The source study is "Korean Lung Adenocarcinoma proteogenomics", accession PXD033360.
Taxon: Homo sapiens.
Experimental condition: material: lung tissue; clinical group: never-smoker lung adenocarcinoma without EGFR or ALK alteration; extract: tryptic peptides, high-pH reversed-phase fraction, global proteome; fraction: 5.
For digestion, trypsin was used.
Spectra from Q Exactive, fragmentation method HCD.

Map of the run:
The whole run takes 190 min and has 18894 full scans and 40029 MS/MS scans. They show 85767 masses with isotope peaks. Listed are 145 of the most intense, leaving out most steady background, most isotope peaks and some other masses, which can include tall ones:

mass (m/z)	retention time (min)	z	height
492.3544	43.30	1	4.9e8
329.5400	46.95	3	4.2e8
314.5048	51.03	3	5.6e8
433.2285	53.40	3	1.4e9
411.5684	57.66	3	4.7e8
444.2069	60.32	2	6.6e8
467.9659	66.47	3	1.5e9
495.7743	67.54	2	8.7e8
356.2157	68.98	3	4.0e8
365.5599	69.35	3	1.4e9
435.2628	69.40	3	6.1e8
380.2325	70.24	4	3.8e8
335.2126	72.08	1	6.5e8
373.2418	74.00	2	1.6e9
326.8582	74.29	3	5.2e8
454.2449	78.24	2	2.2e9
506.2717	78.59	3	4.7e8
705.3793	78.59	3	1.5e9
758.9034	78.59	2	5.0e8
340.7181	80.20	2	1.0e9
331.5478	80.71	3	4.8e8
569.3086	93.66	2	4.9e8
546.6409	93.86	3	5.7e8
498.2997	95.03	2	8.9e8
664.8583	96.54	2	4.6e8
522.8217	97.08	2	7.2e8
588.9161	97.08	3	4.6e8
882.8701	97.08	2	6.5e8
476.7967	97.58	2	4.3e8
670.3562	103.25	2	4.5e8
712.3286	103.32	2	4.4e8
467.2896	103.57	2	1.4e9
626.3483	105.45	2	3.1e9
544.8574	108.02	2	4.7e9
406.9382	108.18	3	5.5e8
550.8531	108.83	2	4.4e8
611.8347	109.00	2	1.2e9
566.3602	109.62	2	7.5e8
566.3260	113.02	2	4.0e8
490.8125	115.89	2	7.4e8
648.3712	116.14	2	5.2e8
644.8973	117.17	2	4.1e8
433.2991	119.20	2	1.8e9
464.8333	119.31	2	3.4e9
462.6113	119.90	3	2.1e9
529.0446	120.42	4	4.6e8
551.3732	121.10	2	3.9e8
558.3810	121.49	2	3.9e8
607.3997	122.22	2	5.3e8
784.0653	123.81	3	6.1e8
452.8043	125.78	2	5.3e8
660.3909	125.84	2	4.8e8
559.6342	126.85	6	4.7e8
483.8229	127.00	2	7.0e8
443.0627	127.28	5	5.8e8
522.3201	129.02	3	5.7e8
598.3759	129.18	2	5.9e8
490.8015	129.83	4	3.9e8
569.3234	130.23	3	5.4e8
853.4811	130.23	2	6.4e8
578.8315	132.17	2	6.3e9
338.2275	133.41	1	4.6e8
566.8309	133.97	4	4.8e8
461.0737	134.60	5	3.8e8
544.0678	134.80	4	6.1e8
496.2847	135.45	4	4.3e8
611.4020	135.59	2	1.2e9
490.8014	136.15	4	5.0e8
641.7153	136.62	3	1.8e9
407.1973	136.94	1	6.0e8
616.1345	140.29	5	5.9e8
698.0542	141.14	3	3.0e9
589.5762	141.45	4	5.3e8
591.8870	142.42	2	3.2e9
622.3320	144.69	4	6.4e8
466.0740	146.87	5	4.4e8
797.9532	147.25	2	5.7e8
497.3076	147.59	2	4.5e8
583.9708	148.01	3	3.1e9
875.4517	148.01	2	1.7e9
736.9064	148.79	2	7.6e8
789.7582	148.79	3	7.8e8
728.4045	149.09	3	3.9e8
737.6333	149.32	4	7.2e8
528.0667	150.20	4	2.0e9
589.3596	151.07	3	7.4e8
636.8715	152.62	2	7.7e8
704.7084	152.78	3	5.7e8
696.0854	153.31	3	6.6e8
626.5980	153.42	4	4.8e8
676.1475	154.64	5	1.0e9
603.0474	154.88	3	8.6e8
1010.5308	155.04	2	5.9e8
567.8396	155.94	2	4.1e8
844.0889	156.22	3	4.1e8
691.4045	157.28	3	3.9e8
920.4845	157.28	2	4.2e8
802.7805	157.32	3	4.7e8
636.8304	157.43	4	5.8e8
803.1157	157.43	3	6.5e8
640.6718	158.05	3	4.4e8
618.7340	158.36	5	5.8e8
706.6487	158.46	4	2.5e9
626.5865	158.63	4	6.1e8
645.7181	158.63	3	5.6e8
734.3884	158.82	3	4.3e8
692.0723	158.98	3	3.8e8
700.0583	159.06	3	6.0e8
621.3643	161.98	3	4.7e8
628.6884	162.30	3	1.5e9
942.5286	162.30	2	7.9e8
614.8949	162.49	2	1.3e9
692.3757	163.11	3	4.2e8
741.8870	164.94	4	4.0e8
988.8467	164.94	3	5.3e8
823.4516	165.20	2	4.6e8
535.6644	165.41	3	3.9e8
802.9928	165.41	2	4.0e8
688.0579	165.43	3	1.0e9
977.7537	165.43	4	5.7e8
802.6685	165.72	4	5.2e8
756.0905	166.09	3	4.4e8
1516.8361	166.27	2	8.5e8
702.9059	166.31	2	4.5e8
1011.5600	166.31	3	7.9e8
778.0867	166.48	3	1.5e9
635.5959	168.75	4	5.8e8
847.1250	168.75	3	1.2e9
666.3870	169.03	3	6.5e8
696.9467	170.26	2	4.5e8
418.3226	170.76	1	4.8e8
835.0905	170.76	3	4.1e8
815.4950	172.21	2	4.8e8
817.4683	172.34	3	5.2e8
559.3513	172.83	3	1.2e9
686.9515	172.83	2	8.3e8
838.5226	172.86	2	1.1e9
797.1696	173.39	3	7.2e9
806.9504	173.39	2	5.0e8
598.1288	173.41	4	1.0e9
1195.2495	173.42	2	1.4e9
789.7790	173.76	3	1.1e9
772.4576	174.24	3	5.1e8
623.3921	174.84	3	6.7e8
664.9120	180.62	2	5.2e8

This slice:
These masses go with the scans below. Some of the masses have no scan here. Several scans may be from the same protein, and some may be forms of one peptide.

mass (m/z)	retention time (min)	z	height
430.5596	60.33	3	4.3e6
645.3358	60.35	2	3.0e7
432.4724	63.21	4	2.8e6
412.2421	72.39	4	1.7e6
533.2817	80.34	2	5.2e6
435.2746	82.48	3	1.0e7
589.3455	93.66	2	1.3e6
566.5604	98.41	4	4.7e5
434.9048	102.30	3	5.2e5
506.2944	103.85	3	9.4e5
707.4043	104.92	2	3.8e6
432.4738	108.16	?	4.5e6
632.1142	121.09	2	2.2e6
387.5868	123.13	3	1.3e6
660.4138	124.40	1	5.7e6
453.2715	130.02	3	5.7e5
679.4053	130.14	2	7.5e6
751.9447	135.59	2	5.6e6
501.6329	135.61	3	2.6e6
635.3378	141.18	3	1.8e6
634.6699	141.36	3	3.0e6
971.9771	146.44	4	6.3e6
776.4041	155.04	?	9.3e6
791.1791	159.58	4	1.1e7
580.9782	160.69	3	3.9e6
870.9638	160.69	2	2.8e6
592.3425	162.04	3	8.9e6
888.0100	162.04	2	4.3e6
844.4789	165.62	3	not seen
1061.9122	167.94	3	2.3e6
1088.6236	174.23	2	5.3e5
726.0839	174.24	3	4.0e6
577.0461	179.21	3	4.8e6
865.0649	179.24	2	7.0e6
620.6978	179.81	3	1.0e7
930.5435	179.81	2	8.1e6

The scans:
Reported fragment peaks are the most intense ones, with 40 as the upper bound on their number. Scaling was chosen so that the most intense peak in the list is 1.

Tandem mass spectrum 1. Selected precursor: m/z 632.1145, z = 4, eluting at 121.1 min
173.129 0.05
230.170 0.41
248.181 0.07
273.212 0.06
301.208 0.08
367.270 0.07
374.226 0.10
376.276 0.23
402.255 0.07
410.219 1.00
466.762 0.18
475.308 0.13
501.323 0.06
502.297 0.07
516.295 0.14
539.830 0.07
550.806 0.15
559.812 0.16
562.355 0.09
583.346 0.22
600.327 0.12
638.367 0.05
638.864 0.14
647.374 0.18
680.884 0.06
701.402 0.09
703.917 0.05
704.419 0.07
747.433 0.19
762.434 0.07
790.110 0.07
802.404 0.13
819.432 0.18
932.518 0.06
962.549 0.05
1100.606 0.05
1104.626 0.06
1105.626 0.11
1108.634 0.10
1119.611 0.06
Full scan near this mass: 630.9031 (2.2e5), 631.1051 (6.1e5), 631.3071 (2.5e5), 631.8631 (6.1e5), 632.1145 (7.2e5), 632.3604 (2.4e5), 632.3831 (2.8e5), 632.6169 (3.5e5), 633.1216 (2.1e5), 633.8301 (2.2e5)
Candidates, best first:
* [TMT6plex]-RNFGDLVSIQSESEK[TMT6plex]K[TMT6plex] picked at isotope +1 (prob. 0.99)
Peak annotations: b(5)^2+ (410.219), whole tag (230.170), y(1) (376.276), y(6)^2+ (583.346), y(9)^2+ (747.433), b(6)^2+ (466.762), b(5) (819.432), b(8)^2+ (559.812), b(8)-H2O^2+ (550.806), b(7)^2+ (516.295), y(7)-NH3^2+ (638.864), b(5)-NH3 (802.404), y(4)^2+ (475.308), y(2)^2+ (367.270), y(5)^2+ (539.830), y(8)^2+ M+1 (704.419), b(6) (932.518), y(8)^2+ (703.917), y(7)-H2O^2+ (638.367), b(8)-H2O (1100.606)

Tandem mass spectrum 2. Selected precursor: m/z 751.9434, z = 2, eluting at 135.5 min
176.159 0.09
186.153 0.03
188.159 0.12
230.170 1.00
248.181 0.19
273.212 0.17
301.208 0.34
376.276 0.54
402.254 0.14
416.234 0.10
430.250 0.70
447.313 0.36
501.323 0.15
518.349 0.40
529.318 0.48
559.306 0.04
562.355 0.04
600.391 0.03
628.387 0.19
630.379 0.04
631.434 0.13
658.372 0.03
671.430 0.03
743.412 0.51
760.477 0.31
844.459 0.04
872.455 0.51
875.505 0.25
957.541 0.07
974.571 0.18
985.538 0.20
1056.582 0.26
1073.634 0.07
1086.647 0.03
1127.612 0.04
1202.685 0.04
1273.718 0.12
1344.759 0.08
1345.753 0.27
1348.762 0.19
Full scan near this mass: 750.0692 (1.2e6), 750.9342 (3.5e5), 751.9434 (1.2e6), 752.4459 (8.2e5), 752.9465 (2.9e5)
Candidates, best first:
* [TMT6plex]-AEVVDEIAAK[TMT6plex] (prob. 0.99)
Peak annotations: whole tag (230.170), b(2) (430.250), y(1) (376.276), b(5) (743.412), b(6) (872.455), b(3) (529.318), y(3) (518.349), y(2) (447.313), b(1) (301.208), y(5) (760.477), b(8) (1056.582), y(6) (875.505), b(7) (985.538), b(4) (628.387), y(7) (974.571), a(1) (273.212), a(3) (501.323), a(2) (402.254), y(4) (631.434), y(7)-NH3 (957.541), y(8) (1073.634), a(6) (844.459), y(9) (1202.685), b(9) (1127.612), a(4) (600.391)

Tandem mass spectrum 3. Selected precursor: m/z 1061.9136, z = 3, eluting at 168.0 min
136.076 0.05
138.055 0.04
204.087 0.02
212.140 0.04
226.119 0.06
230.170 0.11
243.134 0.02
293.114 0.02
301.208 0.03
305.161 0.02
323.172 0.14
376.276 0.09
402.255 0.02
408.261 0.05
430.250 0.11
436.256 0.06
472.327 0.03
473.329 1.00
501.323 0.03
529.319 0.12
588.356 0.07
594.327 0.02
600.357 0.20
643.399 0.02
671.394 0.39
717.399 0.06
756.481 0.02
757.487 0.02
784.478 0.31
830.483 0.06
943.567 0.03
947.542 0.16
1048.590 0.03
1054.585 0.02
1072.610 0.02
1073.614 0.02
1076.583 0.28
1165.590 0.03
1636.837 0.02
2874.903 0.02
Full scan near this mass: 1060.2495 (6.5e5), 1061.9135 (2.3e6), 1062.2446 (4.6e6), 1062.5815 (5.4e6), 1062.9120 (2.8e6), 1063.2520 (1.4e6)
Candidates, best first:
* [TMT6plex]-AEVAAIYEPPQIGTQNSLELLEDPK[TMT6plex] (prob. 0.99)
Peak annotations: y(2) (473.329), b(5) (671.394), b(6) (784.478), b(8) (1076.583), b(4) (600.357), b(7) (947.542), internal-PPQ (323.172), b(3) (529.319), whole tag (230.170), b(2) (430.250), y(1) (376.276), y(3) (588.356), internal-PPQI (436.256), y(5) (830.483), y(4) (717.399), internal-PQ (226.119), imm. Y (136.076), b(1) (301.208), y(6) (943.567), a(3) (501.323), a(8) (1048.590), y(7) M+1 (1073.614), a(2) (402.255), y(7) (1072.610), y(17)^2+ (1054.585), internal-LE (243.134), a(5) (643.399), internal-YE (293.114), a(6) (756.481), internal-PPQIGT (594.327)

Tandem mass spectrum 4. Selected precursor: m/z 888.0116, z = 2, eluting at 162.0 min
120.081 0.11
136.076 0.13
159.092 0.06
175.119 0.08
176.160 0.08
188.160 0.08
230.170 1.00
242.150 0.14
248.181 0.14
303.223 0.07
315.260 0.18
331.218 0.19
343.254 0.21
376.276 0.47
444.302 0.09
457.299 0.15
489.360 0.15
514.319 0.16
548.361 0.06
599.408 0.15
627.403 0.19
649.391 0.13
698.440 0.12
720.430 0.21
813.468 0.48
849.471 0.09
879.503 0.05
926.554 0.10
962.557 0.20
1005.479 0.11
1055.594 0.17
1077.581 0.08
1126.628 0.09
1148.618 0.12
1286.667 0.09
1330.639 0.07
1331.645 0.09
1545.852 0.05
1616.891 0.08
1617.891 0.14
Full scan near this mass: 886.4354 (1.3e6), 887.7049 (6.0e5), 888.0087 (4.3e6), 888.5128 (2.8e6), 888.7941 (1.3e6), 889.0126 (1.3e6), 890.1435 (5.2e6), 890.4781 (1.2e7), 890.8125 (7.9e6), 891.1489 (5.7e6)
Candidates, best first:
* [TMT6plex]-LNGLADLEAC[Carbamidomethyl]IK[TMT6plex] (prob. 0.99)
Peak annotations: whole tag (230.170), b(6) (813.468), y(1) (376.276), y(4) (720.430), b(1) (343.254), y(6) (962.557), b(4) (627.403), a(1) (315.260), b(8) (1055.594), b(3) (514.319), b(2) (457.299), y(2) (489.360), a(4) (599.408), internal-GLA (242.150), y(3) (649.391), b(5) (698.440), y(8) (1148.618), b(7) (926.554), b(10) (1286.667), b(9) (1126.628), y(5) (849.471), y(7) (1077.581), parent-NH3^2+ (879.503)

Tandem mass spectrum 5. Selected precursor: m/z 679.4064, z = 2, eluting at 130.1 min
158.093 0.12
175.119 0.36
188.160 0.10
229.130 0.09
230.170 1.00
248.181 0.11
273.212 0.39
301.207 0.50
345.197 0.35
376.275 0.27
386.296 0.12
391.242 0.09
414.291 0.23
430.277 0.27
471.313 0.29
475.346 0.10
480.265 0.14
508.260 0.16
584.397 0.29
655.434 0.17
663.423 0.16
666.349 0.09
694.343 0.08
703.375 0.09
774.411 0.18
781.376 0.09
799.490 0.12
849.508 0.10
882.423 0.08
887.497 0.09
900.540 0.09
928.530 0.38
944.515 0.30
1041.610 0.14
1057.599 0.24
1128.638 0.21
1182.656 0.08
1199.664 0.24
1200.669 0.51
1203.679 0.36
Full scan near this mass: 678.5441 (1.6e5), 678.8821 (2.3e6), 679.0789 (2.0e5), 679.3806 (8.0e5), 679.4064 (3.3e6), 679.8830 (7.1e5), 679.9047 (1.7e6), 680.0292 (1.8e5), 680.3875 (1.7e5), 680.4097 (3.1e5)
Candidates, best first:
* [TMT6plex]-ALGLASGELAAR (prob. 0.99)
Peak annotations: whole tag (230.170), b(1) (301.207), a(1) (273.212), b(8) (928.530), y(1) (175.119), y(10) (944.515), b(4) (584.397), b(3) (471.313), y(4) (430.277), y(11) (1057.599), b(2) (414.291), y(8) (774.411), b(5) (655.434), b(9) (1041.610), b(7) (799.490), y(1)-NH3 (158.093), a(2) (386.296), y(2)-NH3 (229.130), y(9) (887.497), a(8) (900.540), y(7) (703.375)
Another precursor seems to contribute: [TMT6plex]-DYWSTVK[TMT6plex], charge 2, m/z 678.88; its peaks: y(1) (376.275), y(2) (475.346), b(2) (508.260), y(4) (663.423), b(3) (694.343), b(4) (781.376), y(5) (849.508), b(5) (882.423)

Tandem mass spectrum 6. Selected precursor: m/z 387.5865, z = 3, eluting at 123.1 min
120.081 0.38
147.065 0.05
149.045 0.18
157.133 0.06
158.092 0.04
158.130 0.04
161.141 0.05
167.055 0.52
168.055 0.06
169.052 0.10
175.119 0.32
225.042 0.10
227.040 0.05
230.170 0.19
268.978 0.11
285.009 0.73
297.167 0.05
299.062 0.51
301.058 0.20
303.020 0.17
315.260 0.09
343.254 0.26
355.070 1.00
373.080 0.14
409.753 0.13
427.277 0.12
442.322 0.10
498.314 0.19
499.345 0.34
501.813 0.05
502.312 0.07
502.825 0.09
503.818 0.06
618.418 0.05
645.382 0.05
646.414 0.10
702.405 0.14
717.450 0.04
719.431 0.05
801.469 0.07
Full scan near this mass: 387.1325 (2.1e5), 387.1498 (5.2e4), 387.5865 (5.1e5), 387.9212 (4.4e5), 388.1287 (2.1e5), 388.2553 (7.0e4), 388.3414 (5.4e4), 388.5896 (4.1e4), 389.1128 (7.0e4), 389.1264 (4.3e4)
Candidates, best first:
* [TMT6plex]-LVGFALRR (prob. 0.99)
Peak annotations: imm. F (120.081), b(3) (499.345), y(1) (175.119), b(1) (343.254), y(4)-NH3 (498.314), whole tag (230.170), y(6)-NH3 (702.405), y(7)^2+ (409.753), y(3)-NH3 (427.277), b(4) (646.414), b(2) (442.322), a(1) (315.260), y(7)-NH3 (801.469), y(6) (719.431), y(5)-NH3 (645.382), a(4) (618.418), b(5) (717.450), y(1)-NH3 (158.092)

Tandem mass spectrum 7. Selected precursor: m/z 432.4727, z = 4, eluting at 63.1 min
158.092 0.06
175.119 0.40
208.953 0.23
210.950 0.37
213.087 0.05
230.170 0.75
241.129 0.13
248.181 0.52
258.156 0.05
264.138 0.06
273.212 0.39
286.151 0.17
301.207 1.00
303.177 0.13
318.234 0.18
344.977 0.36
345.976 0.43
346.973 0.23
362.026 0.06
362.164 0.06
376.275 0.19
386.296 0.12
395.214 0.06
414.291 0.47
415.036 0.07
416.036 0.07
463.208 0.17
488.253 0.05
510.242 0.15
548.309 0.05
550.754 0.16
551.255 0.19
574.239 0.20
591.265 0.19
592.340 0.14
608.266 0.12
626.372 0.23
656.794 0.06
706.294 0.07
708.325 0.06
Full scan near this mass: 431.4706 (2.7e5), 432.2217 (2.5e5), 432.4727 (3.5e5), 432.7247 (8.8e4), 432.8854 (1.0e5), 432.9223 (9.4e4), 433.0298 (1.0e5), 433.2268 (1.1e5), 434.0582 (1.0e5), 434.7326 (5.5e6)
Candidates, best first:
* [TMT6plex]-AIPDTRHDQC[Carbamidomethyl]QR picked at isotope +1 (prob. 0.99)
Peak annotations: b(1) (301.207), whole tag (230.170), b(2) (414.291), y(1) (175.119), a(1) (273.212), b(4) (626.372), y(4)-NH3 (574.239), y(4) (591.265), y(8)^2+ M+1 (551.255), y(3) (463.208), y(2)-NH3 (286.151), y(8)^2+ (550.754), internal-DTRH (510.242), y(2) (303.177), a(2) (386.296), y(9)^2+ (608.266), y(5) (706.294), y(10)^2+ (656.794), y(1)-NH3 (158.092), internal-TRH (395.214), internal-PD (213.087), internal-TR (258.156)

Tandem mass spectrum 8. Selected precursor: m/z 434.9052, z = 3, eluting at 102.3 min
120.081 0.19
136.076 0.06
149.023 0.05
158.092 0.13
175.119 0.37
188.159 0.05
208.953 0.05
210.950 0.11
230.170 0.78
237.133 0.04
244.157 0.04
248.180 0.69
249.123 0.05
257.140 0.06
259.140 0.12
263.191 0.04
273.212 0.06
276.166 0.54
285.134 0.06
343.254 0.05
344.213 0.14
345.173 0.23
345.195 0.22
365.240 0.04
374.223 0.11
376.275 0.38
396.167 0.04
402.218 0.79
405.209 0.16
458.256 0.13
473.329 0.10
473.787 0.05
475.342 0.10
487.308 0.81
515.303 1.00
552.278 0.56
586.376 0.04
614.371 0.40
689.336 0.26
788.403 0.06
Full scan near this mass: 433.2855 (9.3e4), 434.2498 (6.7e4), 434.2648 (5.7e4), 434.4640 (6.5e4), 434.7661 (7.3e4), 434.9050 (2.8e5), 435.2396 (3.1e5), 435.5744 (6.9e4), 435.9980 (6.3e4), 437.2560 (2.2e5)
Candidates, best first:
* [TMT6plex]-DGIVHFETR (prob. 0.99)
Peak annotations: b(3) (515.303), a(3) (487.308), b(2) (402.218), whole tag (230.170), y(4) (552.278), y(2) (276.166), b(4) (614.371), y(1) (175.119), y(5) (689.336), y(5)^2+ (345.173), b(1) (345.195), imm. F (120.081), y(3) (405.209), y(1)-NH3 (158.092), y(2)-NH3 (259.140), a(2) (374.223), internal-HF (285.134), internal-HF-CO (257.140), y(6) (788.403), a(4) (586.376), internal-VH (237.133)

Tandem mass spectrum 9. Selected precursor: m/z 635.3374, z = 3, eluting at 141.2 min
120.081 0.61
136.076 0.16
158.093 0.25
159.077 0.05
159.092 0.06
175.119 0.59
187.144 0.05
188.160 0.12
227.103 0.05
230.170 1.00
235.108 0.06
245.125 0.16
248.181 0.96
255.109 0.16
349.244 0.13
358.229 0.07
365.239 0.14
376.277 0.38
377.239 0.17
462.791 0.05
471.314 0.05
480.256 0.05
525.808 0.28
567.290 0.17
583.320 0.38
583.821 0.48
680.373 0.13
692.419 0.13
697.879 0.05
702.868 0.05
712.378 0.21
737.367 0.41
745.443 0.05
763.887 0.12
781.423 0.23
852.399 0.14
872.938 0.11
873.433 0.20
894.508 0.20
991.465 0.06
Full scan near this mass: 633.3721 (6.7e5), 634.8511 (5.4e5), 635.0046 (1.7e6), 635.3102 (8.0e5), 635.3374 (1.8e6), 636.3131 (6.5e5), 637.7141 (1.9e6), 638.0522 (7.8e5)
Candidates, best first:
* [TMT6plex]-FTGSDDRLTLSFASR picked at isotope +2 (prob. 0.99)
Peak annotations: whole tag (230.170), imm. F (120.081), y(1) (175.119), y(10)^2+ M+1 (583.821), b(5) (737.367), y(10)^2+ (583.320), y(9)^2+ (525.808), y(1)-NH3 (158.093), y(7) (781.423), y(8) (894.508), y(5) (567.290), b(1) (377.239), y(2)-NH3 (245.125), b(6) (852.399), a(1) (349.244), y(6) (680.373), internal-SF (235.108), b(7)-NH3 (991.465), y(4) (480.256), internal-TG (159.077), b(11)-H2O^2+ (702.868)

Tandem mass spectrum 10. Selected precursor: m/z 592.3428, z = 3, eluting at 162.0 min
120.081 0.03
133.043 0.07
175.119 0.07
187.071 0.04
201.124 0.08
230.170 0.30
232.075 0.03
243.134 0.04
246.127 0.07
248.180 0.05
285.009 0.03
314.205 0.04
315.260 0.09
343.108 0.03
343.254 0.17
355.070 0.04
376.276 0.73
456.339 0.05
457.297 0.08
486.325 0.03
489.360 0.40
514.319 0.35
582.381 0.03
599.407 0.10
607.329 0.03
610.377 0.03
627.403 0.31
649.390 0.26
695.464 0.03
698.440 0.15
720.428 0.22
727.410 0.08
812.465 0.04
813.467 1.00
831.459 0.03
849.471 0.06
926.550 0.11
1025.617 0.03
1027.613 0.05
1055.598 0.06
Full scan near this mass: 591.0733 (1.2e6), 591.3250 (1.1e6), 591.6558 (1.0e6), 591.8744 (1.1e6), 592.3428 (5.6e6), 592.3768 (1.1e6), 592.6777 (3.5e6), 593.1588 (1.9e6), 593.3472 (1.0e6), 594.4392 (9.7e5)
The same neutral mass as scan 4, in a different charge state and at about the same time. Shared peaks include scan 4's b(6), b(7), b(8), y(1), y(2), y(3), y(4) and y(5).
Candidates, best first:
* [TMT6plex]-LNGLADLEAC[Carbamidomethyl]IK[TMT6plex] (prob. 0.99)
Peak annotations: b(6) (813.467), y(1) (376.276), y(2) (489.360), b(3) (514.319), b(4) (627.403), whole tag (230.170), y(3) (649.390), y(4) (720.428), b(1) (343.254), b(5) (698.440), b(7) (926.550), a(4) (599.407), a(1) (315.260), b(2) (457.297), imm. C(cam) (133.043), y(5) (849.471), b(8) (1055.598), internal-LE (243.134), internal-AD (187.071), b(4)-NH3 (610.377), internal-AC[Carbamidomethyl] (232.075), a(3) (486.325), y(5)-H2O (831.459)

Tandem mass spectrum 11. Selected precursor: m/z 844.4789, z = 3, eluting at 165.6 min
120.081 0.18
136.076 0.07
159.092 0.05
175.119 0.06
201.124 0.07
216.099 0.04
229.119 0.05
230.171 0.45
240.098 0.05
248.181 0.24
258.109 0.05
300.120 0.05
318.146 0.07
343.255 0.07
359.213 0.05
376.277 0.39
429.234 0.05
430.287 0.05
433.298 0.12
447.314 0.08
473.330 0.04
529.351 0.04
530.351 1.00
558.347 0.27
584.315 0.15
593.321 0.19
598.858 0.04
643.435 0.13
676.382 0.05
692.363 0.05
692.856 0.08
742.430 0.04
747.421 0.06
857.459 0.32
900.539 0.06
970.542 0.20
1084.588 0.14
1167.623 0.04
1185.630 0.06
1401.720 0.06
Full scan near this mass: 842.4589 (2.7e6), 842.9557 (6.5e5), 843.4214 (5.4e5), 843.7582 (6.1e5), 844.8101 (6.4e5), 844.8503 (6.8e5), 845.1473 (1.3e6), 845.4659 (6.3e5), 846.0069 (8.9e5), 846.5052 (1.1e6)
Candidates, best first:
* [TMT6plex]-ISQPSDINTFSLVEQLPGK[TMT6plex] (prob. 0.99)
Peak annotations: y(3) (530.351), whole tag (230.171), y(1) (376.277), b(6) (857.459), b(3) (558.347), b(7) (970.542), imm. F (120.081), b(8) (1084.588), y(4) (643.435), y(2) (433.298), internal-SL (201.124), b(1) (343.255), b(11)-H2O (1401.720), b(9) (1185.630), y(6) (900.539), b(2) (430.287), internal-SLVE (429.234), internal-PSD (300.120), internal-EQ-H2O (240.098), internal-DI (229.119), internal-EQ (258.109), internal-SQ (216.099), b(9)-H2O (1167.623), b(5) (742.430)

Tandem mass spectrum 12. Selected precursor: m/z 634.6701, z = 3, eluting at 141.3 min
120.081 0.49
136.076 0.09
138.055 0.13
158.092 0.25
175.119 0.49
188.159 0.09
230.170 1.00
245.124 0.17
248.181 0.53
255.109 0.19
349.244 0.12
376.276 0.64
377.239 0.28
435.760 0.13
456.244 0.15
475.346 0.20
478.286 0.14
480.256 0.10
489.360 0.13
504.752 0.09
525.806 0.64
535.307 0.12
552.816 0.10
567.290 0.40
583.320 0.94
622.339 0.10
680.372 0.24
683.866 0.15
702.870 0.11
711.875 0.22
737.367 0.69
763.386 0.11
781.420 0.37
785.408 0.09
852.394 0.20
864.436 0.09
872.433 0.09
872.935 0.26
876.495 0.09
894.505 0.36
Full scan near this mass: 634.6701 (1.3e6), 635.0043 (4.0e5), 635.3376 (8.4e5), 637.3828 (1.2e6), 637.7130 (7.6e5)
Candidates, best first:
* [TMT6plex]-FTGSDDRLTLSFASR (prob. 0.99)
Peak annotations: whole tag (230.170), y(10)^2+ (583.320), b(5) (737.367), y(9)^2+ (525.806), imm. F (120.081), y(1) (175.119), y(5) (567.290), y(7) (781.420), y(8) (894.505), b(1) (377.239), y(1)-NH3 (158.092), y(6) (680.372), b(11)^2+ (711.875), b(6) (852.394), y(2)-NH3 (245.124), b(2) (478.286), b(3) (535.307), a(1) (349.244), b(11)-H2O^2+ (702.870), y(14)^2+ (763.386), y(4) (480.256), b(4) (622.339), b(14)^2+ (864.436), y(8)-H2O (876.495), b(7)^2+ (504.752), b(12)^2+ (785.408)

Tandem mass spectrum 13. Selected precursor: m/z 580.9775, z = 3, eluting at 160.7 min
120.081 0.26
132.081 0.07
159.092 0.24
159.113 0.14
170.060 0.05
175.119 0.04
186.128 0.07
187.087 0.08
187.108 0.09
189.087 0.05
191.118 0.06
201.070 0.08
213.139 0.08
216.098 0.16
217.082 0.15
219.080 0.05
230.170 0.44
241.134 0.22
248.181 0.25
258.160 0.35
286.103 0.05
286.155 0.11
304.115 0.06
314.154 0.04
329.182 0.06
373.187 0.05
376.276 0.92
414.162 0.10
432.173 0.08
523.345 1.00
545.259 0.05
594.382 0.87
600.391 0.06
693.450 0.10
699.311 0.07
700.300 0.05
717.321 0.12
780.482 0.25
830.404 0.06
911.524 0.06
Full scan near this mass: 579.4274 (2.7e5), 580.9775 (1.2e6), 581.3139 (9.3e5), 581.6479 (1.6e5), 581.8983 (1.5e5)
Candidates, best first:
* WVSESQIMSVAFK[TMT6plex] (prob. 0.99)
Peak annotations: y(2) (523.345), y(1) (376.276), y(3) (594.382), whole tag (230.170), a(2) (258.160), imm. F (120.081), y(5) (780.482), imm. W (159.092), internal-SQ (216.098), internal-SE (217.082), internal-VS-CO (159.113), b(6) (717.321), b(2) (286.155), y(4) (693.450), internal-VS (187.108), internal-SESQ (432.173), internal-MS-H2O (201.070), b(6)-H2O (699.311), internal-SQI (329.182), b(7) (830.404), internal-SES (304.115), y(6) (911.524), internal-SE-CO (189.087), internal-MS (219.080), b(3) (373.187), b(6)-NH3 (700.300), internal-SES-H2O (286.103)

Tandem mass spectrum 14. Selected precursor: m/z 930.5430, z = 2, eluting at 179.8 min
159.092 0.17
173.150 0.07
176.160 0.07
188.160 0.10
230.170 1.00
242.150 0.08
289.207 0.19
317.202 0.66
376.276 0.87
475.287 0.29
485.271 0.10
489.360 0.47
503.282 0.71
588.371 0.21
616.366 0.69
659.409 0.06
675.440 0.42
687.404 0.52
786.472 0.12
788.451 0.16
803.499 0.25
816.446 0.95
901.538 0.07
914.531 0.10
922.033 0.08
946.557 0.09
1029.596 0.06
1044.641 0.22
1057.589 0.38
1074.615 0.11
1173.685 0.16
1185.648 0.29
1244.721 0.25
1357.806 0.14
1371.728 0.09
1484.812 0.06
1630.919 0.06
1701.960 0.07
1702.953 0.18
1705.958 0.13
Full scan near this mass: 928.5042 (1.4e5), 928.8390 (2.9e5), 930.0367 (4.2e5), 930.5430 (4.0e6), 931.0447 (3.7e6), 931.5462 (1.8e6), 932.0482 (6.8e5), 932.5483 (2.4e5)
Candidates, best first:
* [TMT6plex]-SWLAELQQWLK[TMT6plex] (prob. 0.99)
Peak annotations: whole tag (230.170), b(5) (816.446), y(1) (376.276), b(2) (503.282), b(3) (616.366), b(1) (317.202), b(4) (687.404), y(2) (489.360), y(3) (675.440), b(7) (1057.589), a(2) (475.287), b(8) (1185.648), y(4) (803.499), y(8) (1244.721), y(6) (1044.641), a(3) (588.371), a(1) (289.207), imm. W (159.092), y(7) (1173.685), a(5) (788.451), y(9) (1357.806), y(4)-NH3 (786.472), b(2)-H2O (485.271), y(5)-NH3 (914.531), b(9) (1371.728), parent-NH3^2+ (922.033), internal-LQ (242.150), a(7) (1029.596), b(10) (1484.812), a(4) (659.409)

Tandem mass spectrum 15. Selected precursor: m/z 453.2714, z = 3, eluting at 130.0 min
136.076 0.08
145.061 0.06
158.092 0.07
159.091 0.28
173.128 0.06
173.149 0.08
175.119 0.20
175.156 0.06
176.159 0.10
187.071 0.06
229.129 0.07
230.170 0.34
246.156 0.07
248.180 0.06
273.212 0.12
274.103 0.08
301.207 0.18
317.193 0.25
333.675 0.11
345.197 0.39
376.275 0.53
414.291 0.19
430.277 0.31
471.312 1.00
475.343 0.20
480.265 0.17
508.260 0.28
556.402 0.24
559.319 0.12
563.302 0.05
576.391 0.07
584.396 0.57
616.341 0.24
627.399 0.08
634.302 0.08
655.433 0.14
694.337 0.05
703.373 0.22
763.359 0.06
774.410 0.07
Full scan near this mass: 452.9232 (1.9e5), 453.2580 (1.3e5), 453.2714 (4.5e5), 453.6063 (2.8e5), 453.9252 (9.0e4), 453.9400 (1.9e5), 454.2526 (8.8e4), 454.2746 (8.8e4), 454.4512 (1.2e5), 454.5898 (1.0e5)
The same neutral mass as scan 5, at another charge and at about the same time. The peaks in common include that scan's b(2), b(3), b(4), b(5), y(1), y(4), y(7) and y(8).
Candidates, best first:
* [TMT6plex]-ALGLASGELAAR (prob. 0.99)
Peak annotations: b(3) (471.312), b(4) (584.396), whole tag (230.170), y(4) (430.277), y(3) (317.193), y(6) (616.341), a(4) (556.402), y(7) (703.373), y(1) (175.119), b(2) (414.291), b(1) (301.207), b(5) (655.433), a(1) (273.212), y(5) (559.319), internal-SGE (274.103), y(2)-NH3 (229.129), y(2) (246.156), y(8) (774.410), y(1)-NH3 (158.092), internal-GE (187.071), internal-SG (145.061)

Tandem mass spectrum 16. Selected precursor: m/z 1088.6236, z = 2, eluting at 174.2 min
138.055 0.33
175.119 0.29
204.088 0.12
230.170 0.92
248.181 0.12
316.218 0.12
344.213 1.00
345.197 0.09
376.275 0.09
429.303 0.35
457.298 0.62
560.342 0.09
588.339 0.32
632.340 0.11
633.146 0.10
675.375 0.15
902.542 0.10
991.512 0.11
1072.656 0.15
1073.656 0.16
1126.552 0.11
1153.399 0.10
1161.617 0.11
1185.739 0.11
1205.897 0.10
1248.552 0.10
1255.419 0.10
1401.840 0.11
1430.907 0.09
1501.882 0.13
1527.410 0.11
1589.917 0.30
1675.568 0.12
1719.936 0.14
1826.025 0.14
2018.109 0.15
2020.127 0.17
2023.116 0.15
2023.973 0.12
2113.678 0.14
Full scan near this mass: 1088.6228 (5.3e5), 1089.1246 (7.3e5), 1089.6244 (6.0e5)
Candidates, best first:
* [TMT6plex]-NLMSTQSLGIVFGPTLLR (prob. 0.99)
Peak annotations: b(1) (344.213), whole tag (230.170), b(2) (457.298), a(2) (429.303), b(3) (588.339), y(1) (175.119), y(10) M+1 (1073.656), y(10) (1072.656), b(4) (675.375), y(16) (1719.936), y(14) (1501.882), a(1) (316.218), y(11) (1185.739), b(9) (1161.617), b(7) (991.512), y(8) (902.542), a(3) (560.342)

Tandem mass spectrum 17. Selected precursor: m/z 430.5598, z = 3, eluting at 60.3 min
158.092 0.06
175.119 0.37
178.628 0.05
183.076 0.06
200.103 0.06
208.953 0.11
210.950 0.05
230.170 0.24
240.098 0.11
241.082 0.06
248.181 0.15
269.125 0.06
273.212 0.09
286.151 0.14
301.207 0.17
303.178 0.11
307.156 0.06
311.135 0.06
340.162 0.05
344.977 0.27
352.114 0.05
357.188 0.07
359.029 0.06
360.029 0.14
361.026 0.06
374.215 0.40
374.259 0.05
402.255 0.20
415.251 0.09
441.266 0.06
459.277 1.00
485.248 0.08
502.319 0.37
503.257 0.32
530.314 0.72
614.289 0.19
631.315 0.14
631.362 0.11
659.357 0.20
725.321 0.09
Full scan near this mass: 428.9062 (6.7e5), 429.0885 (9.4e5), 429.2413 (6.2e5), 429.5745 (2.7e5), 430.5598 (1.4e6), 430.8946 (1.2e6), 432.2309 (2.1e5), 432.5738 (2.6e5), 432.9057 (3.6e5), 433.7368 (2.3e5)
Candidates, best first:
* [TMT6plex]-ATGAEQEAQR (prob. 0.99)
Peak annotations: b(3) (459.277), b(4) (530.314), y(3) (374.215), y(1) (175.119), a(4) (502.319), y(4) (503.257), whole tag (230.170), b(5) (659.357), b(2) (402.255), y(5)-NH3 (614.289), b(1) (301.207), y(5) (631.315), y(2)-NH3 (286.151), a(5) (631.362), y(2) (303.178), a(1) (273.212), y(4)-H2O (485.248), y(3)-NH3 (357.188), y(1)-NH3 (158.092), y(5)-H2O^2+ (307.156), b(3)-H2O (441.266), internal-AQ (200.103), a(2) (374.259)

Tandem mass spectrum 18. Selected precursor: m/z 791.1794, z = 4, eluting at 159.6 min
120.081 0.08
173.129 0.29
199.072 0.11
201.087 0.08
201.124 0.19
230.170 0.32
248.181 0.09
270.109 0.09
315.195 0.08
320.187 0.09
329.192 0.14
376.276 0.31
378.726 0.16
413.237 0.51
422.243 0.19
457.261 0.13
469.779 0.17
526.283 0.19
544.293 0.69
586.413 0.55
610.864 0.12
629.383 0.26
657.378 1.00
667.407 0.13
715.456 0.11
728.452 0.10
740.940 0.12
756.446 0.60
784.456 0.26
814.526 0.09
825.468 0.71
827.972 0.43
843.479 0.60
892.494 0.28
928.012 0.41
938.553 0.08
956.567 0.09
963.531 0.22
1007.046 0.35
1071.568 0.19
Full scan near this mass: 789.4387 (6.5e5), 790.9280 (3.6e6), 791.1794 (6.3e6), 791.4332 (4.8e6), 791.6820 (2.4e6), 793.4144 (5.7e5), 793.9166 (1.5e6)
Candidates, best first:
* [TMT6plex]-M[Oxidation]GSSLVSIESAAESSFLSYRVEPLK[TMT6plex] (prob. 0.99)
Peak annotations: b(5)-CH4SO (657.378), b(4)-CH4SO (544.293), b(6)-CH4SO (756.446), b(7)-CH4SO (843.479), y(3) (586.413), y(12)^2+ (827.972), y(14)^2+ (928.012), y(16)^2+ (1007.046), whole tag (230.170), y(1) (376.276), y(13)^2+ (892.494), y(11)^2+ (784.456), y(15)^2+ (963.531), y(17)^2+ (1071.568), y(9)^2+ (667.407), b(3)-CH4SO (457.261), y(10)^2+ (740.940), y(8)^2+ (610.864), y(4) (715.456), b(8)-CH4SO (956.567), y(5) (814.526), imm. F (120.081)

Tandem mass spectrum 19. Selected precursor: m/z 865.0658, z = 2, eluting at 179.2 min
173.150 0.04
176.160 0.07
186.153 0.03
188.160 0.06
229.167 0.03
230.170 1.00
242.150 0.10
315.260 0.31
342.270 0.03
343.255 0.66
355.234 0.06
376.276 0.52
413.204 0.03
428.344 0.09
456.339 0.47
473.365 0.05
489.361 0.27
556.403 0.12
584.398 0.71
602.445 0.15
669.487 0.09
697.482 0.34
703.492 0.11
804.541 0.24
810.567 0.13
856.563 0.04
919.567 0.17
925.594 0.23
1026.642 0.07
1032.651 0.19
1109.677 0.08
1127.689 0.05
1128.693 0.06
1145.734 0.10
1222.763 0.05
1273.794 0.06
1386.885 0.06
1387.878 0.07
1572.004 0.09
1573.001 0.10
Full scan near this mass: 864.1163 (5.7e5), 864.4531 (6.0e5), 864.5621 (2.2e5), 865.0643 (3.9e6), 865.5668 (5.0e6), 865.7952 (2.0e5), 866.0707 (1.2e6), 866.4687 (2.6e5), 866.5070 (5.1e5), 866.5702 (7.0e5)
Candidates, best first:
* [TMT6plex]-LLQIIDTTLLK[TMT6plex] (prob. 0.99)
Peak annotations: whole tag (230.170), b(3) (584.398), b(1) (343.255), y(1) (376.276), b(2) (456.339), b(4) (697.482), a(1) (315.260), y(2) (489.361), y(5) (804.541), b(6) (925.594), y(7) (1032.651), y(6) (919.567), y(3) (602.445), b(5) (810.567), a(3) (556.403), y(4) (703.492), y(8) (1145.734), internal-LQ (242.150), a(2) (428.344), a(4) (669.487), b(8)-H2O (1109.677), b(7) (1026.642), y(10) M+1 (1387.878), internal-LQI (355.234), y(9) (1273.794), b(8) M+1 (1128.693), y(10) (1386.885), b(9)-H2O (1222.763), b(8) (1127.689)

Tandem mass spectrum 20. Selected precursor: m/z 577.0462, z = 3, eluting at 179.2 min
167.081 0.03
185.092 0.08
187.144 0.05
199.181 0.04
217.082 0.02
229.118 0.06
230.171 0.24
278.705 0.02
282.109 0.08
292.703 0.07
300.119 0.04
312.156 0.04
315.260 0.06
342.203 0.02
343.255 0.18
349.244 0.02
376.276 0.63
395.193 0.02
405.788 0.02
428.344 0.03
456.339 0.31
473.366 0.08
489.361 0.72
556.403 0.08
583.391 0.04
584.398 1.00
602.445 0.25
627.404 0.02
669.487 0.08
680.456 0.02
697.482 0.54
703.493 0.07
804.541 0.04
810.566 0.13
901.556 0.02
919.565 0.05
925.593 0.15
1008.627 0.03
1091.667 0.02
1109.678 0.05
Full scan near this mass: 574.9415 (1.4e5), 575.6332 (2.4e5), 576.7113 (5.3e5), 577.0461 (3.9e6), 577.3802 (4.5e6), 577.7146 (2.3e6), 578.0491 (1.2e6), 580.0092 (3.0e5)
Same neutral mass as scan 19, at another charge and at about the same time. Recurring here: scan 19's b(5), b(6), y(1), y(2), y(3), y(4), y(5) and y(6).
Candidates, best first:
* [TMT6plex]-LLQIIDTTLLK[TMT6plex] (prob. 0.99)
Peak annotations: b(3) (584.398), y(2) (489.361), y(1) (376.276), b(4) (697.482), b(2) (456.339), y(3) (602.445), whole tag (230.171), b(1) (343.255), b(6) (925.593), b(5) (810.566), a(4) (669.487), a(3) (556.403), y(4) (703.493), internal-ID (229.118), a(1) (315.260), y(6) (919.565), b(8)-H2O (1109.678), y(5) (804.541), b(7)-H2O (1008.627), a(2) (428.344), internal-IID (342.203), y(6)-H2O (901.556), internal-DT (217.082), b(4)-NH3 (680.456)

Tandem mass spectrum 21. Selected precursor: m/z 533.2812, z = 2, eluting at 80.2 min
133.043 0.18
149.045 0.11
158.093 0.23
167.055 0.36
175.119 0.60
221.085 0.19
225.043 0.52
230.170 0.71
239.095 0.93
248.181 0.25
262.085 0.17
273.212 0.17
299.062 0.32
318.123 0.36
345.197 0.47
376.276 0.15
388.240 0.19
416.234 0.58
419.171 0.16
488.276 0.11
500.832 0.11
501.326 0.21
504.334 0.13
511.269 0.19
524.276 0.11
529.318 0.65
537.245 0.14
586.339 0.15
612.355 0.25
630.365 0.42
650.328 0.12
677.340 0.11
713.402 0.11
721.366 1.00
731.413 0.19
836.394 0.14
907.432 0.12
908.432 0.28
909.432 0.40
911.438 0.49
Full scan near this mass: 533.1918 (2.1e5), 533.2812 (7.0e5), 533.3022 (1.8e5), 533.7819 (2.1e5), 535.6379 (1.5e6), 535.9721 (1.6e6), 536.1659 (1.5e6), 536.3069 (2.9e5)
Candidates, best first:
* [TMT6plex]-DALTTC[Carbamidomethyl]R (prob. 0.99)
Peak annotations: y(6) (721.366), whole tag (230.170), b(3) (529.318), y(1) (175.119), b(2) (416.234), b(1) (345.197), b(4) (630.365), y(2)-NH3 (318.123), b(4)-H2O (612.355), y(1)-NH3 (158.093), a(3) (501.326), a(2) (388.240), b(5) (731.413), imm. C(cam) (133.043), internal-TC[Carbamidomethyl] (262.085), y(3)-NH3 (419.171), y(4) (537.245), y(5) (650.328), b(5)-H2O (713.402), parent-H2O^2+ (524.276)

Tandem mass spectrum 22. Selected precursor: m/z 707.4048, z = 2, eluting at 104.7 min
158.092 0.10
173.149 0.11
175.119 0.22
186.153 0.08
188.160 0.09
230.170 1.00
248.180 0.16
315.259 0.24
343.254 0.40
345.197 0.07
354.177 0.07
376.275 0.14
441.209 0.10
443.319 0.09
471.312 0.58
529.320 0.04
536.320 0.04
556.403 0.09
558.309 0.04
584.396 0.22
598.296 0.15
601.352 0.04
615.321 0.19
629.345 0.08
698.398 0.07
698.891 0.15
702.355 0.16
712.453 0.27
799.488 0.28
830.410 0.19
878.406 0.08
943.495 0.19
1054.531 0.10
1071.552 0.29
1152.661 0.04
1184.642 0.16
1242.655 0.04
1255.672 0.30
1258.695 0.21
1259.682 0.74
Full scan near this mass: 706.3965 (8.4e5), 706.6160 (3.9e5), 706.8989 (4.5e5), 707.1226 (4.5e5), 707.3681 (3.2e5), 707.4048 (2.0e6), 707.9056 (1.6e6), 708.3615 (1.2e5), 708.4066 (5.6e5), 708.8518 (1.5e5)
Candidates, best first:
* [TMT6plex]-LQIQSPAGQSR (prob. 0.99)
Peak annotations: whole tag (230.170), b(2) (471.312), b(1) (343.254), y(10) (1071.552), b(5) (799.488), b(4) (712.453), a(1) (315.259), y(1) (175.119), b(3) (584.396), y(6) (615.321), y(8) (830.410), y(9) (943.495), y(7) (702.355), y(6)-NH3 (598.296), parent-NH3^2+ (698.891), y(10)-NH3 (1054.531), internal-PAGQS (441.209), y(1)-NH3 (158.092), a(2) (443.319), a(3) (556.403), internal-PAGQ (354.177), parent-H2O^2+ (698.398), b(9) (1152.661)

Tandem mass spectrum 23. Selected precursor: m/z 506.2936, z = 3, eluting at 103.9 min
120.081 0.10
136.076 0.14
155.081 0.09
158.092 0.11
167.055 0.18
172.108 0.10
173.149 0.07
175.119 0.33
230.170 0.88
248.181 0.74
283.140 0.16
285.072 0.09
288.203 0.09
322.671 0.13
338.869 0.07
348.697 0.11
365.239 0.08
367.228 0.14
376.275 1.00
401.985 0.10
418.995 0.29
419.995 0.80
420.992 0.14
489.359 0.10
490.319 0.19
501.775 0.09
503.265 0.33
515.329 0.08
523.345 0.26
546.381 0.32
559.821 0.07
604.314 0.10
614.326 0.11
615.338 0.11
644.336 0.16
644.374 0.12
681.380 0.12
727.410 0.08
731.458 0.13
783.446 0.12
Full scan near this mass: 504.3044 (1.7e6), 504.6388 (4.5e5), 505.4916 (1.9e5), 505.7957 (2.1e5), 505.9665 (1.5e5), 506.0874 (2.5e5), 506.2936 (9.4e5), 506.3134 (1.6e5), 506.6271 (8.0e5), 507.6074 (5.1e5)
Candidates, best first:
* [TMT6plex]-GTDTLREVQLR (prob. 0.99)
Peak annotations: whole tag (230.170), y(1) (175.119), b(3) (503.265), y(6)-NH3 (783.446), y(5) (644.374), y(1)-NH3 (158.092), b(9)^2+ (615.338), b(4) (604.314), y(2) (288.203), b(7)^2+ (501.775), y(4) (515.329)

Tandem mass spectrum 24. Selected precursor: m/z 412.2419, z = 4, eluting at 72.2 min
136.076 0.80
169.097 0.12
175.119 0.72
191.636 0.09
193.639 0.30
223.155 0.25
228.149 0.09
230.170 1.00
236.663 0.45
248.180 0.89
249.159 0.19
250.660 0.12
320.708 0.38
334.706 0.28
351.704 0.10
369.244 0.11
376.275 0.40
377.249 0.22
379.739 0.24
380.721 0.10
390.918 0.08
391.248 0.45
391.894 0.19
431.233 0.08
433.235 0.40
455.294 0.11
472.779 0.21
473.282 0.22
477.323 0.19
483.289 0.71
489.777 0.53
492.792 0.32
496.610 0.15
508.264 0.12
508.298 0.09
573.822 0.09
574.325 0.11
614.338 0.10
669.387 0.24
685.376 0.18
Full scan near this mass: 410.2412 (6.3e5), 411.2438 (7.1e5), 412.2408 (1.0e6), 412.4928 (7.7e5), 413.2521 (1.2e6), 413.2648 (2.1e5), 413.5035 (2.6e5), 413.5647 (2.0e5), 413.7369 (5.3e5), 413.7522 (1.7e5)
Candidates, best first:
* [TMT6plex]-RNPALYASNVRR (prob. 0.99)
Peak annotations: whole tag (230.170), imm. Y (136.076), y(1) (175.119), b(2)-NH3 (483.289), y(8)^2+ (489.777), b(5)^2+ (391.248), y(7)^2+ (433.235), b(1)^2+ (193.639), b(4)^2+ (334.706), b(6)^2+ M+1 (473.282), b(6)^2+ (472.779), y(6)-NH3 (685.376), internal-PA (169.097), b(2)^2+ (250.660), y(10)^2+ M+1 (574.325), y(6)^2+ (351.704), y(5)-NH3 (614.338), y(10)^2+ (573.822), b(7)^2+ (508.298)

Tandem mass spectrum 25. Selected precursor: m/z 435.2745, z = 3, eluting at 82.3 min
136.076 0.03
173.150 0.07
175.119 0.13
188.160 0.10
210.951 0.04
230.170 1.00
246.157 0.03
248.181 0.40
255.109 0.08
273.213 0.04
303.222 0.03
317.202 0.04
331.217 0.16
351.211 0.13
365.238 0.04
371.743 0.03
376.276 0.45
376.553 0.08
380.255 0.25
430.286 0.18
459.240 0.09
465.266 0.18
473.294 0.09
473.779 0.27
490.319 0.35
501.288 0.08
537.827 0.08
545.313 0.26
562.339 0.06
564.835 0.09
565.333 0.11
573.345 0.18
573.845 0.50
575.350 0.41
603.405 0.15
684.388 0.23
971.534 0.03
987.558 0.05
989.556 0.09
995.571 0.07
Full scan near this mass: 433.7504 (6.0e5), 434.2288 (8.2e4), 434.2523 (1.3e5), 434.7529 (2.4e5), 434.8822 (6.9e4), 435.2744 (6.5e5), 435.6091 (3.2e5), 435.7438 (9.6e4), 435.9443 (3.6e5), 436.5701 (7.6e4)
Candidates, best first:
* [TMT6plex]-TVDRLNK[TMT6plex] (prob. 0.99)
Peak annotations: whole tag (230.170), y(1) (376.276), y(2) (490.319), b(3) (545.313), y(4)^2+ (380.255), b(4)-NH3 (684.388), b(2) (430.286), b(1) (331.217), y(3) (603.405), b(4)^2+ (351.211), y(2)-NH3 (473.294), a(1) (303.222), y(4)-NH3^2+ (371.743)

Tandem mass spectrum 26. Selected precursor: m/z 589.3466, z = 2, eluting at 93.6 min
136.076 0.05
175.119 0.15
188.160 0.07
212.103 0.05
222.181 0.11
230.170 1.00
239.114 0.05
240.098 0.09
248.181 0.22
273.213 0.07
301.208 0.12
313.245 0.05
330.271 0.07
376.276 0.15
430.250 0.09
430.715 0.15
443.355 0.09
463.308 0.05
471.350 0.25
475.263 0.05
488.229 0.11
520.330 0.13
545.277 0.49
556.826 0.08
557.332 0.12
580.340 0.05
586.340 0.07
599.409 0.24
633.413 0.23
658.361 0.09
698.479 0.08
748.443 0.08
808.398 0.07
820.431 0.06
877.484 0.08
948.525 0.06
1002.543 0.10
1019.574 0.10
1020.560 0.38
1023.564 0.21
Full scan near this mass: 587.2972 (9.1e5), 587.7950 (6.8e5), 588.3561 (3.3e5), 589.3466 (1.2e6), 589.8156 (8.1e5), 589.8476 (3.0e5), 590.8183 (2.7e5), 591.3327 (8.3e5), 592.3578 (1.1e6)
Candidates, best first:
* [TMT6plex]-AEDLGSK[TMT6plex] (prob. 0.99)
Peak annotations: whole tag (230.170), b(3) (545.277), y(4) (633.413), y(1) (376.276), y(3) (520.330), b(1) (301.208), b(4) (658.361), b(2) (430.250), y(6) (877.484), y(5) (748.443), a(1) (273.213), parent-H2O^2+ (580.340), y(2) (463.308)

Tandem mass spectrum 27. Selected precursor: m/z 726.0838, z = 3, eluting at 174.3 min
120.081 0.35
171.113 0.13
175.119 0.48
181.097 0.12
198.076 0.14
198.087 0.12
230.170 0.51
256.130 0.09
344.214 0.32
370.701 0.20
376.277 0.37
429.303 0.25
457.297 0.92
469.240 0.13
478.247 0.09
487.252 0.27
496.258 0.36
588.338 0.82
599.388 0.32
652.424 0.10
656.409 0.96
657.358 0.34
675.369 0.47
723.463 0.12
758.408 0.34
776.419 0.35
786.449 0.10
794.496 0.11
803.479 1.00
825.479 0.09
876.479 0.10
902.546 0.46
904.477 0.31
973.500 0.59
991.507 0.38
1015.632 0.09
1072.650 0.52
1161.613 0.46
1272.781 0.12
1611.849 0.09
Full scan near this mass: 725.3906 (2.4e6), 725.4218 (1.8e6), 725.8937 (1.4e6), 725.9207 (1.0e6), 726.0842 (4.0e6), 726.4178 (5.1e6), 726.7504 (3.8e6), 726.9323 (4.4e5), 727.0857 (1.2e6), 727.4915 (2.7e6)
Same neutral mass as scan 16, in a different charge state and at about the same time. The peaks in common include that scan's b(2), b(3), b(4), b(7), b(9), y(1), y(8) and y(10).
Candidates, best first:
* [TMT6plex]-NLMSTQSLGIVFGPTLLR (prob. 0.99)
Peak annotations: y(7) (803.479), y(6) (656.409), b(2) (457.297), b(3) (588.338), b(7)-H2O (973.500), y(10) (1072.650), whole tag (230.170), y(1) (175.119), b(4) (675.369), b(9) (1161.613), y(8) (902.546), b(7) (991.507), b(5) (776.419), imm. F (120.081), b(5)-H2O (758.408), b(4)-H2O (657.358), b(1) (344.214), y(5) (599.388), b(6) (904.477), a(2) (429.303), internal-LG (171.113), y(7)-NH3 (786.449), a(6) (876.479), internal-GPT (256.130), y(9) (1015.632)

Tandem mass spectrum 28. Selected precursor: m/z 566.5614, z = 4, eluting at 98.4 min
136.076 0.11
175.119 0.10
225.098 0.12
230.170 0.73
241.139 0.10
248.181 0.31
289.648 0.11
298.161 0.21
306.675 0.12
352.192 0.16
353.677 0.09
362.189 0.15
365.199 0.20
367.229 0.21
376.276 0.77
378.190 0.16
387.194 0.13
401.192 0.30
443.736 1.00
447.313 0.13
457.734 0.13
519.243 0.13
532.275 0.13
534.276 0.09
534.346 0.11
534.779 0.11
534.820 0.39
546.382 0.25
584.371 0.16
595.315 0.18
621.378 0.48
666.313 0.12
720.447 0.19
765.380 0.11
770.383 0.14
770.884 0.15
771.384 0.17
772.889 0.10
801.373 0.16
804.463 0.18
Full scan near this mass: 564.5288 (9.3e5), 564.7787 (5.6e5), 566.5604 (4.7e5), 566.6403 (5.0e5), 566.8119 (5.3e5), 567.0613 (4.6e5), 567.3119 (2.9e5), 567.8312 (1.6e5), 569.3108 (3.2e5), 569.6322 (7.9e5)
Candidates, best first:
* [TMT6plex]-HNNQQALSHSIEEGLK[TMT6plex] (prob. 0.90)
Peak annotations: y(1) (376.276), whole tag (230.170), y(3) (546.382), b(3)^2+ (298.161), b(1) (367.229), y(5) (804.463), b(3) (595.315), b(4)^2+ (362.189), b(3)-NH3^2+ (289.648), b(2)^2+ (241.139), b(4)-NH3^2+ (353.677)

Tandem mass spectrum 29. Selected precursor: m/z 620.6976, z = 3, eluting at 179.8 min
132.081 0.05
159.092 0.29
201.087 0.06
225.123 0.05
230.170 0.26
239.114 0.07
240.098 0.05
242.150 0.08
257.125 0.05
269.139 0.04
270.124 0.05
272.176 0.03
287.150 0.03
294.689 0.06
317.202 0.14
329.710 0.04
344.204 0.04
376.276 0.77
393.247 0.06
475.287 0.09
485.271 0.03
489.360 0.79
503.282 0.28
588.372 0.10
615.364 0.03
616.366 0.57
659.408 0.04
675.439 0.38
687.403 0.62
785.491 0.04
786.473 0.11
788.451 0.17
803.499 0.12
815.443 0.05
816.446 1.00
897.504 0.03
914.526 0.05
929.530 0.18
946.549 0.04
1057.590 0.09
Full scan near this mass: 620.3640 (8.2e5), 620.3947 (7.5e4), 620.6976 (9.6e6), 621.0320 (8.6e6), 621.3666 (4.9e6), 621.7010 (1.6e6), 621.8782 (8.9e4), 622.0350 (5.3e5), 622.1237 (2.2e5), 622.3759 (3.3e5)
Same neutral mass as scan 14, in a different charge state and at about the same time. Shared peaks include that scan's b(3), b(4), b(5), b(7), y(1), y(2), y(3) and y(4).
Candidates, best first:
* [TMT6plex]-SWLAELQQWLK[TMT6plex] (prob. 0.99)
Peak annotations: b(5) (816.446), y(2) (489.360), y(1) (376.276), b(4) (687.403), b(3) (616.366), y(3) (675.439), imm. W (159.092), b(2) (503.282), whole tag (230.170), b(6) (929.530), a(5) (788.451), b(1) (317.202), y(4) (803.499), y(4)-NH3 (786.473), a(3) (588.372), a(2) (475.287), b(7) (1057.590), internal-LQ (242.150), internal-AE (201.087), y(5)-NH3 (914.526), internal-QQ (257.125), y(3)-NH3^2+ (329.710), y(4)-H2O (785.491), a(4) (659.408), b(2)-H2O (485.271)

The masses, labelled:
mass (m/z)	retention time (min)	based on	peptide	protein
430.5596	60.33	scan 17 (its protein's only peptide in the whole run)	[TMT6plex]-ATGAEQEAQR	GIMAP4 (rests on one peptide)
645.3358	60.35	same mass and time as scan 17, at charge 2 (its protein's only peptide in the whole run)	[TMT6plex]-ATGAEQEAQR	GIMAP4 (rests on one peptide)
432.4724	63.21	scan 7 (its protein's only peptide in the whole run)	[TMT6plex]-AIPDTRHDQC[Carbamidomethyl]QR picked at isotope +1	GALNT2 (rests on one peptide)
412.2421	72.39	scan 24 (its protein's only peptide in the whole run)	[TMT6plex]-RNPALYASNVRR	LPCAT1 (rests on one peptide)
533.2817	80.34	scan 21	[TMT6plex]-DALTTC[Carbamidomethyl]R	MRC1
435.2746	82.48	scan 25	[TMT6plex]-TVDRLNK[TMT6plex]	CGN
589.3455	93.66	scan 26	[TMT6plex]-AEDLGSK[TMT6plex]	FOCAD
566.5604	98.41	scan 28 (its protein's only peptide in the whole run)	[TMT6plex]-HNNQQALSHSIEEGLK[TMT6plex]	RNF2 (rests on one peptide)
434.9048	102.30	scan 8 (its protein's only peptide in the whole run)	[TMT6plex]-DGIVHFETR	COPS4 (rests on one peptide)
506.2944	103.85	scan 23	[TMT6plex]-GTDTLREVQLR	CTSG
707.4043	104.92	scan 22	[TMT6plex]-LQIQSPAGQSR	CTSG
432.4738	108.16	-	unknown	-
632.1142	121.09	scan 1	[TMT6plex]-RNFGDLVSIQSESEK[TMT6plex]K[TMT6plex] picked at isotope +1	MRC1
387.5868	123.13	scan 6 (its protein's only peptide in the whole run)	[TMT6plex]-LVGFALRR	CLCN3 (rests on one peptide)
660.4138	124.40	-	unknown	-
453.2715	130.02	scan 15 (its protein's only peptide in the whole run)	[TMT6plex]-ALGLASGELAAR	IRGQ (rests on one peptide)
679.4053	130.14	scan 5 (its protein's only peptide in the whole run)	[TMT6plex]-ALGLASGELAAR	IRGQ (rests on one peptide)
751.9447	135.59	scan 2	[TMT6plex]-AEVVDEIAAK[TMT6plex]	NPLOC4
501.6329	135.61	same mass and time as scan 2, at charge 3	[TMT6plex]-AEVVDEIAAK[TMT6plex]	NPLOC4
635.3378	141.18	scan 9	[TMT6plex]-FTGSDDRLTLSFASR picked at isotope +2	PIK3C2B
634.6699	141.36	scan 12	[TMT6plex]-FTGSDDRLTLSFASR	PIK3C2B
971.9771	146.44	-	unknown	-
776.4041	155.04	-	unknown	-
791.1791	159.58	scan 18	[TMT6plex]-M[Oxidation]GSSLVSIESAAESSFLSYRVEPLK[TMT6plex]	MRC1
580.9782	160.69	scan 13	WVSESQIMSVAFK[TMT6plex]	MRC1
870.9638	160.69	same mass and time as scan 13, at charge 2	WVSESQIMSVAFK[TMT6plex]	MRC1
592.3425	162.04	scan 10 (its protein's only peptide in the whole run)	[TMT6plex]-LNGLADLEAC[Carbamidomethyl]IK[TMT6plex]	PREPL (rests on one peptide)
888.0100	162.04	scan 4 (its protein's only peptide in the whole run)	[TMT6plex]-LNGLADLEAC[Carbamidomethyl]IK[TMT6plex]	PREPL (rests on one peptide)
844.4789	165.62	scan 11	[TMT6plex]-ISQPSDINTFSLVEQLPGK[TMT6plex]	PIK3C2B
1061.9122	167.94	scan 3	[TMT6plex]-AEVAAIYEPPQIGTQNSLELLEDPK[TMT6plex]	NPLOC4
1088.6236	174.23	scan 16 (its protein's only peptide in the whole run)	[TMT6plex]-NLMSTQSLGIVFGPTLLR	ARHGAP15 (rests on one peptide)
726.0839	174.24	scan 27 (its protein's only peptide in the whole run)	[TMT6plex]-NLMSTQSLGIVFGPTLLR	ARHGAP15 (rests on one peptide)
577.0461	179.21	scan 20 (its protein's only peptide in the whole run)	[TMT6plex]-LLQIIDTTLLK[TMT6plex]	VPS39 (rests on one peptide)
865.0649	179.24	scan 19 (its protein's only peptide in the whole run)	[TMT6plex]-LLQIIDTTLLK[TMT6plex]	VPS39 (rests on one peptide)
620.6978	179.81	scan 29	[TMT6plex]-SWLAELQQWLK[TMT6plex]	CD14
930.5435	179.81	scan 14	[TMT6plex]-SWLAELQQWLK[TMT6plex]	CD14

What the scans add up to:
- Scans 1, 13, 18 and 21: 4 peptides of Macrophage mannose receptor 1 (MRC1, P22897). These scans cover residues 60-72, 386-392, 830-845 and 1266-1290 of its 1456 residues.
- Scans 2 and 3: 2 peptides of Nuclear protein localization protein 4 homolog (NPLOC4, Q8TAT6). These scans cover residues 268-302 of its 608 residues.
- Scans 9, 11 and 12: 2 peptides of Phosphatidylinositol 4-phosphate 3-kinase C2 domain-containing subunit beta (PIK3C2B, O00750). These scans cover residues 183-201 and 1343-1357 of its 1634 residues.
- Scans 22 and 23: 2 peptides of Cathepsin G (CTSG, P08311). These scans cover residues 38-48 and 155-165 of its 255 residues.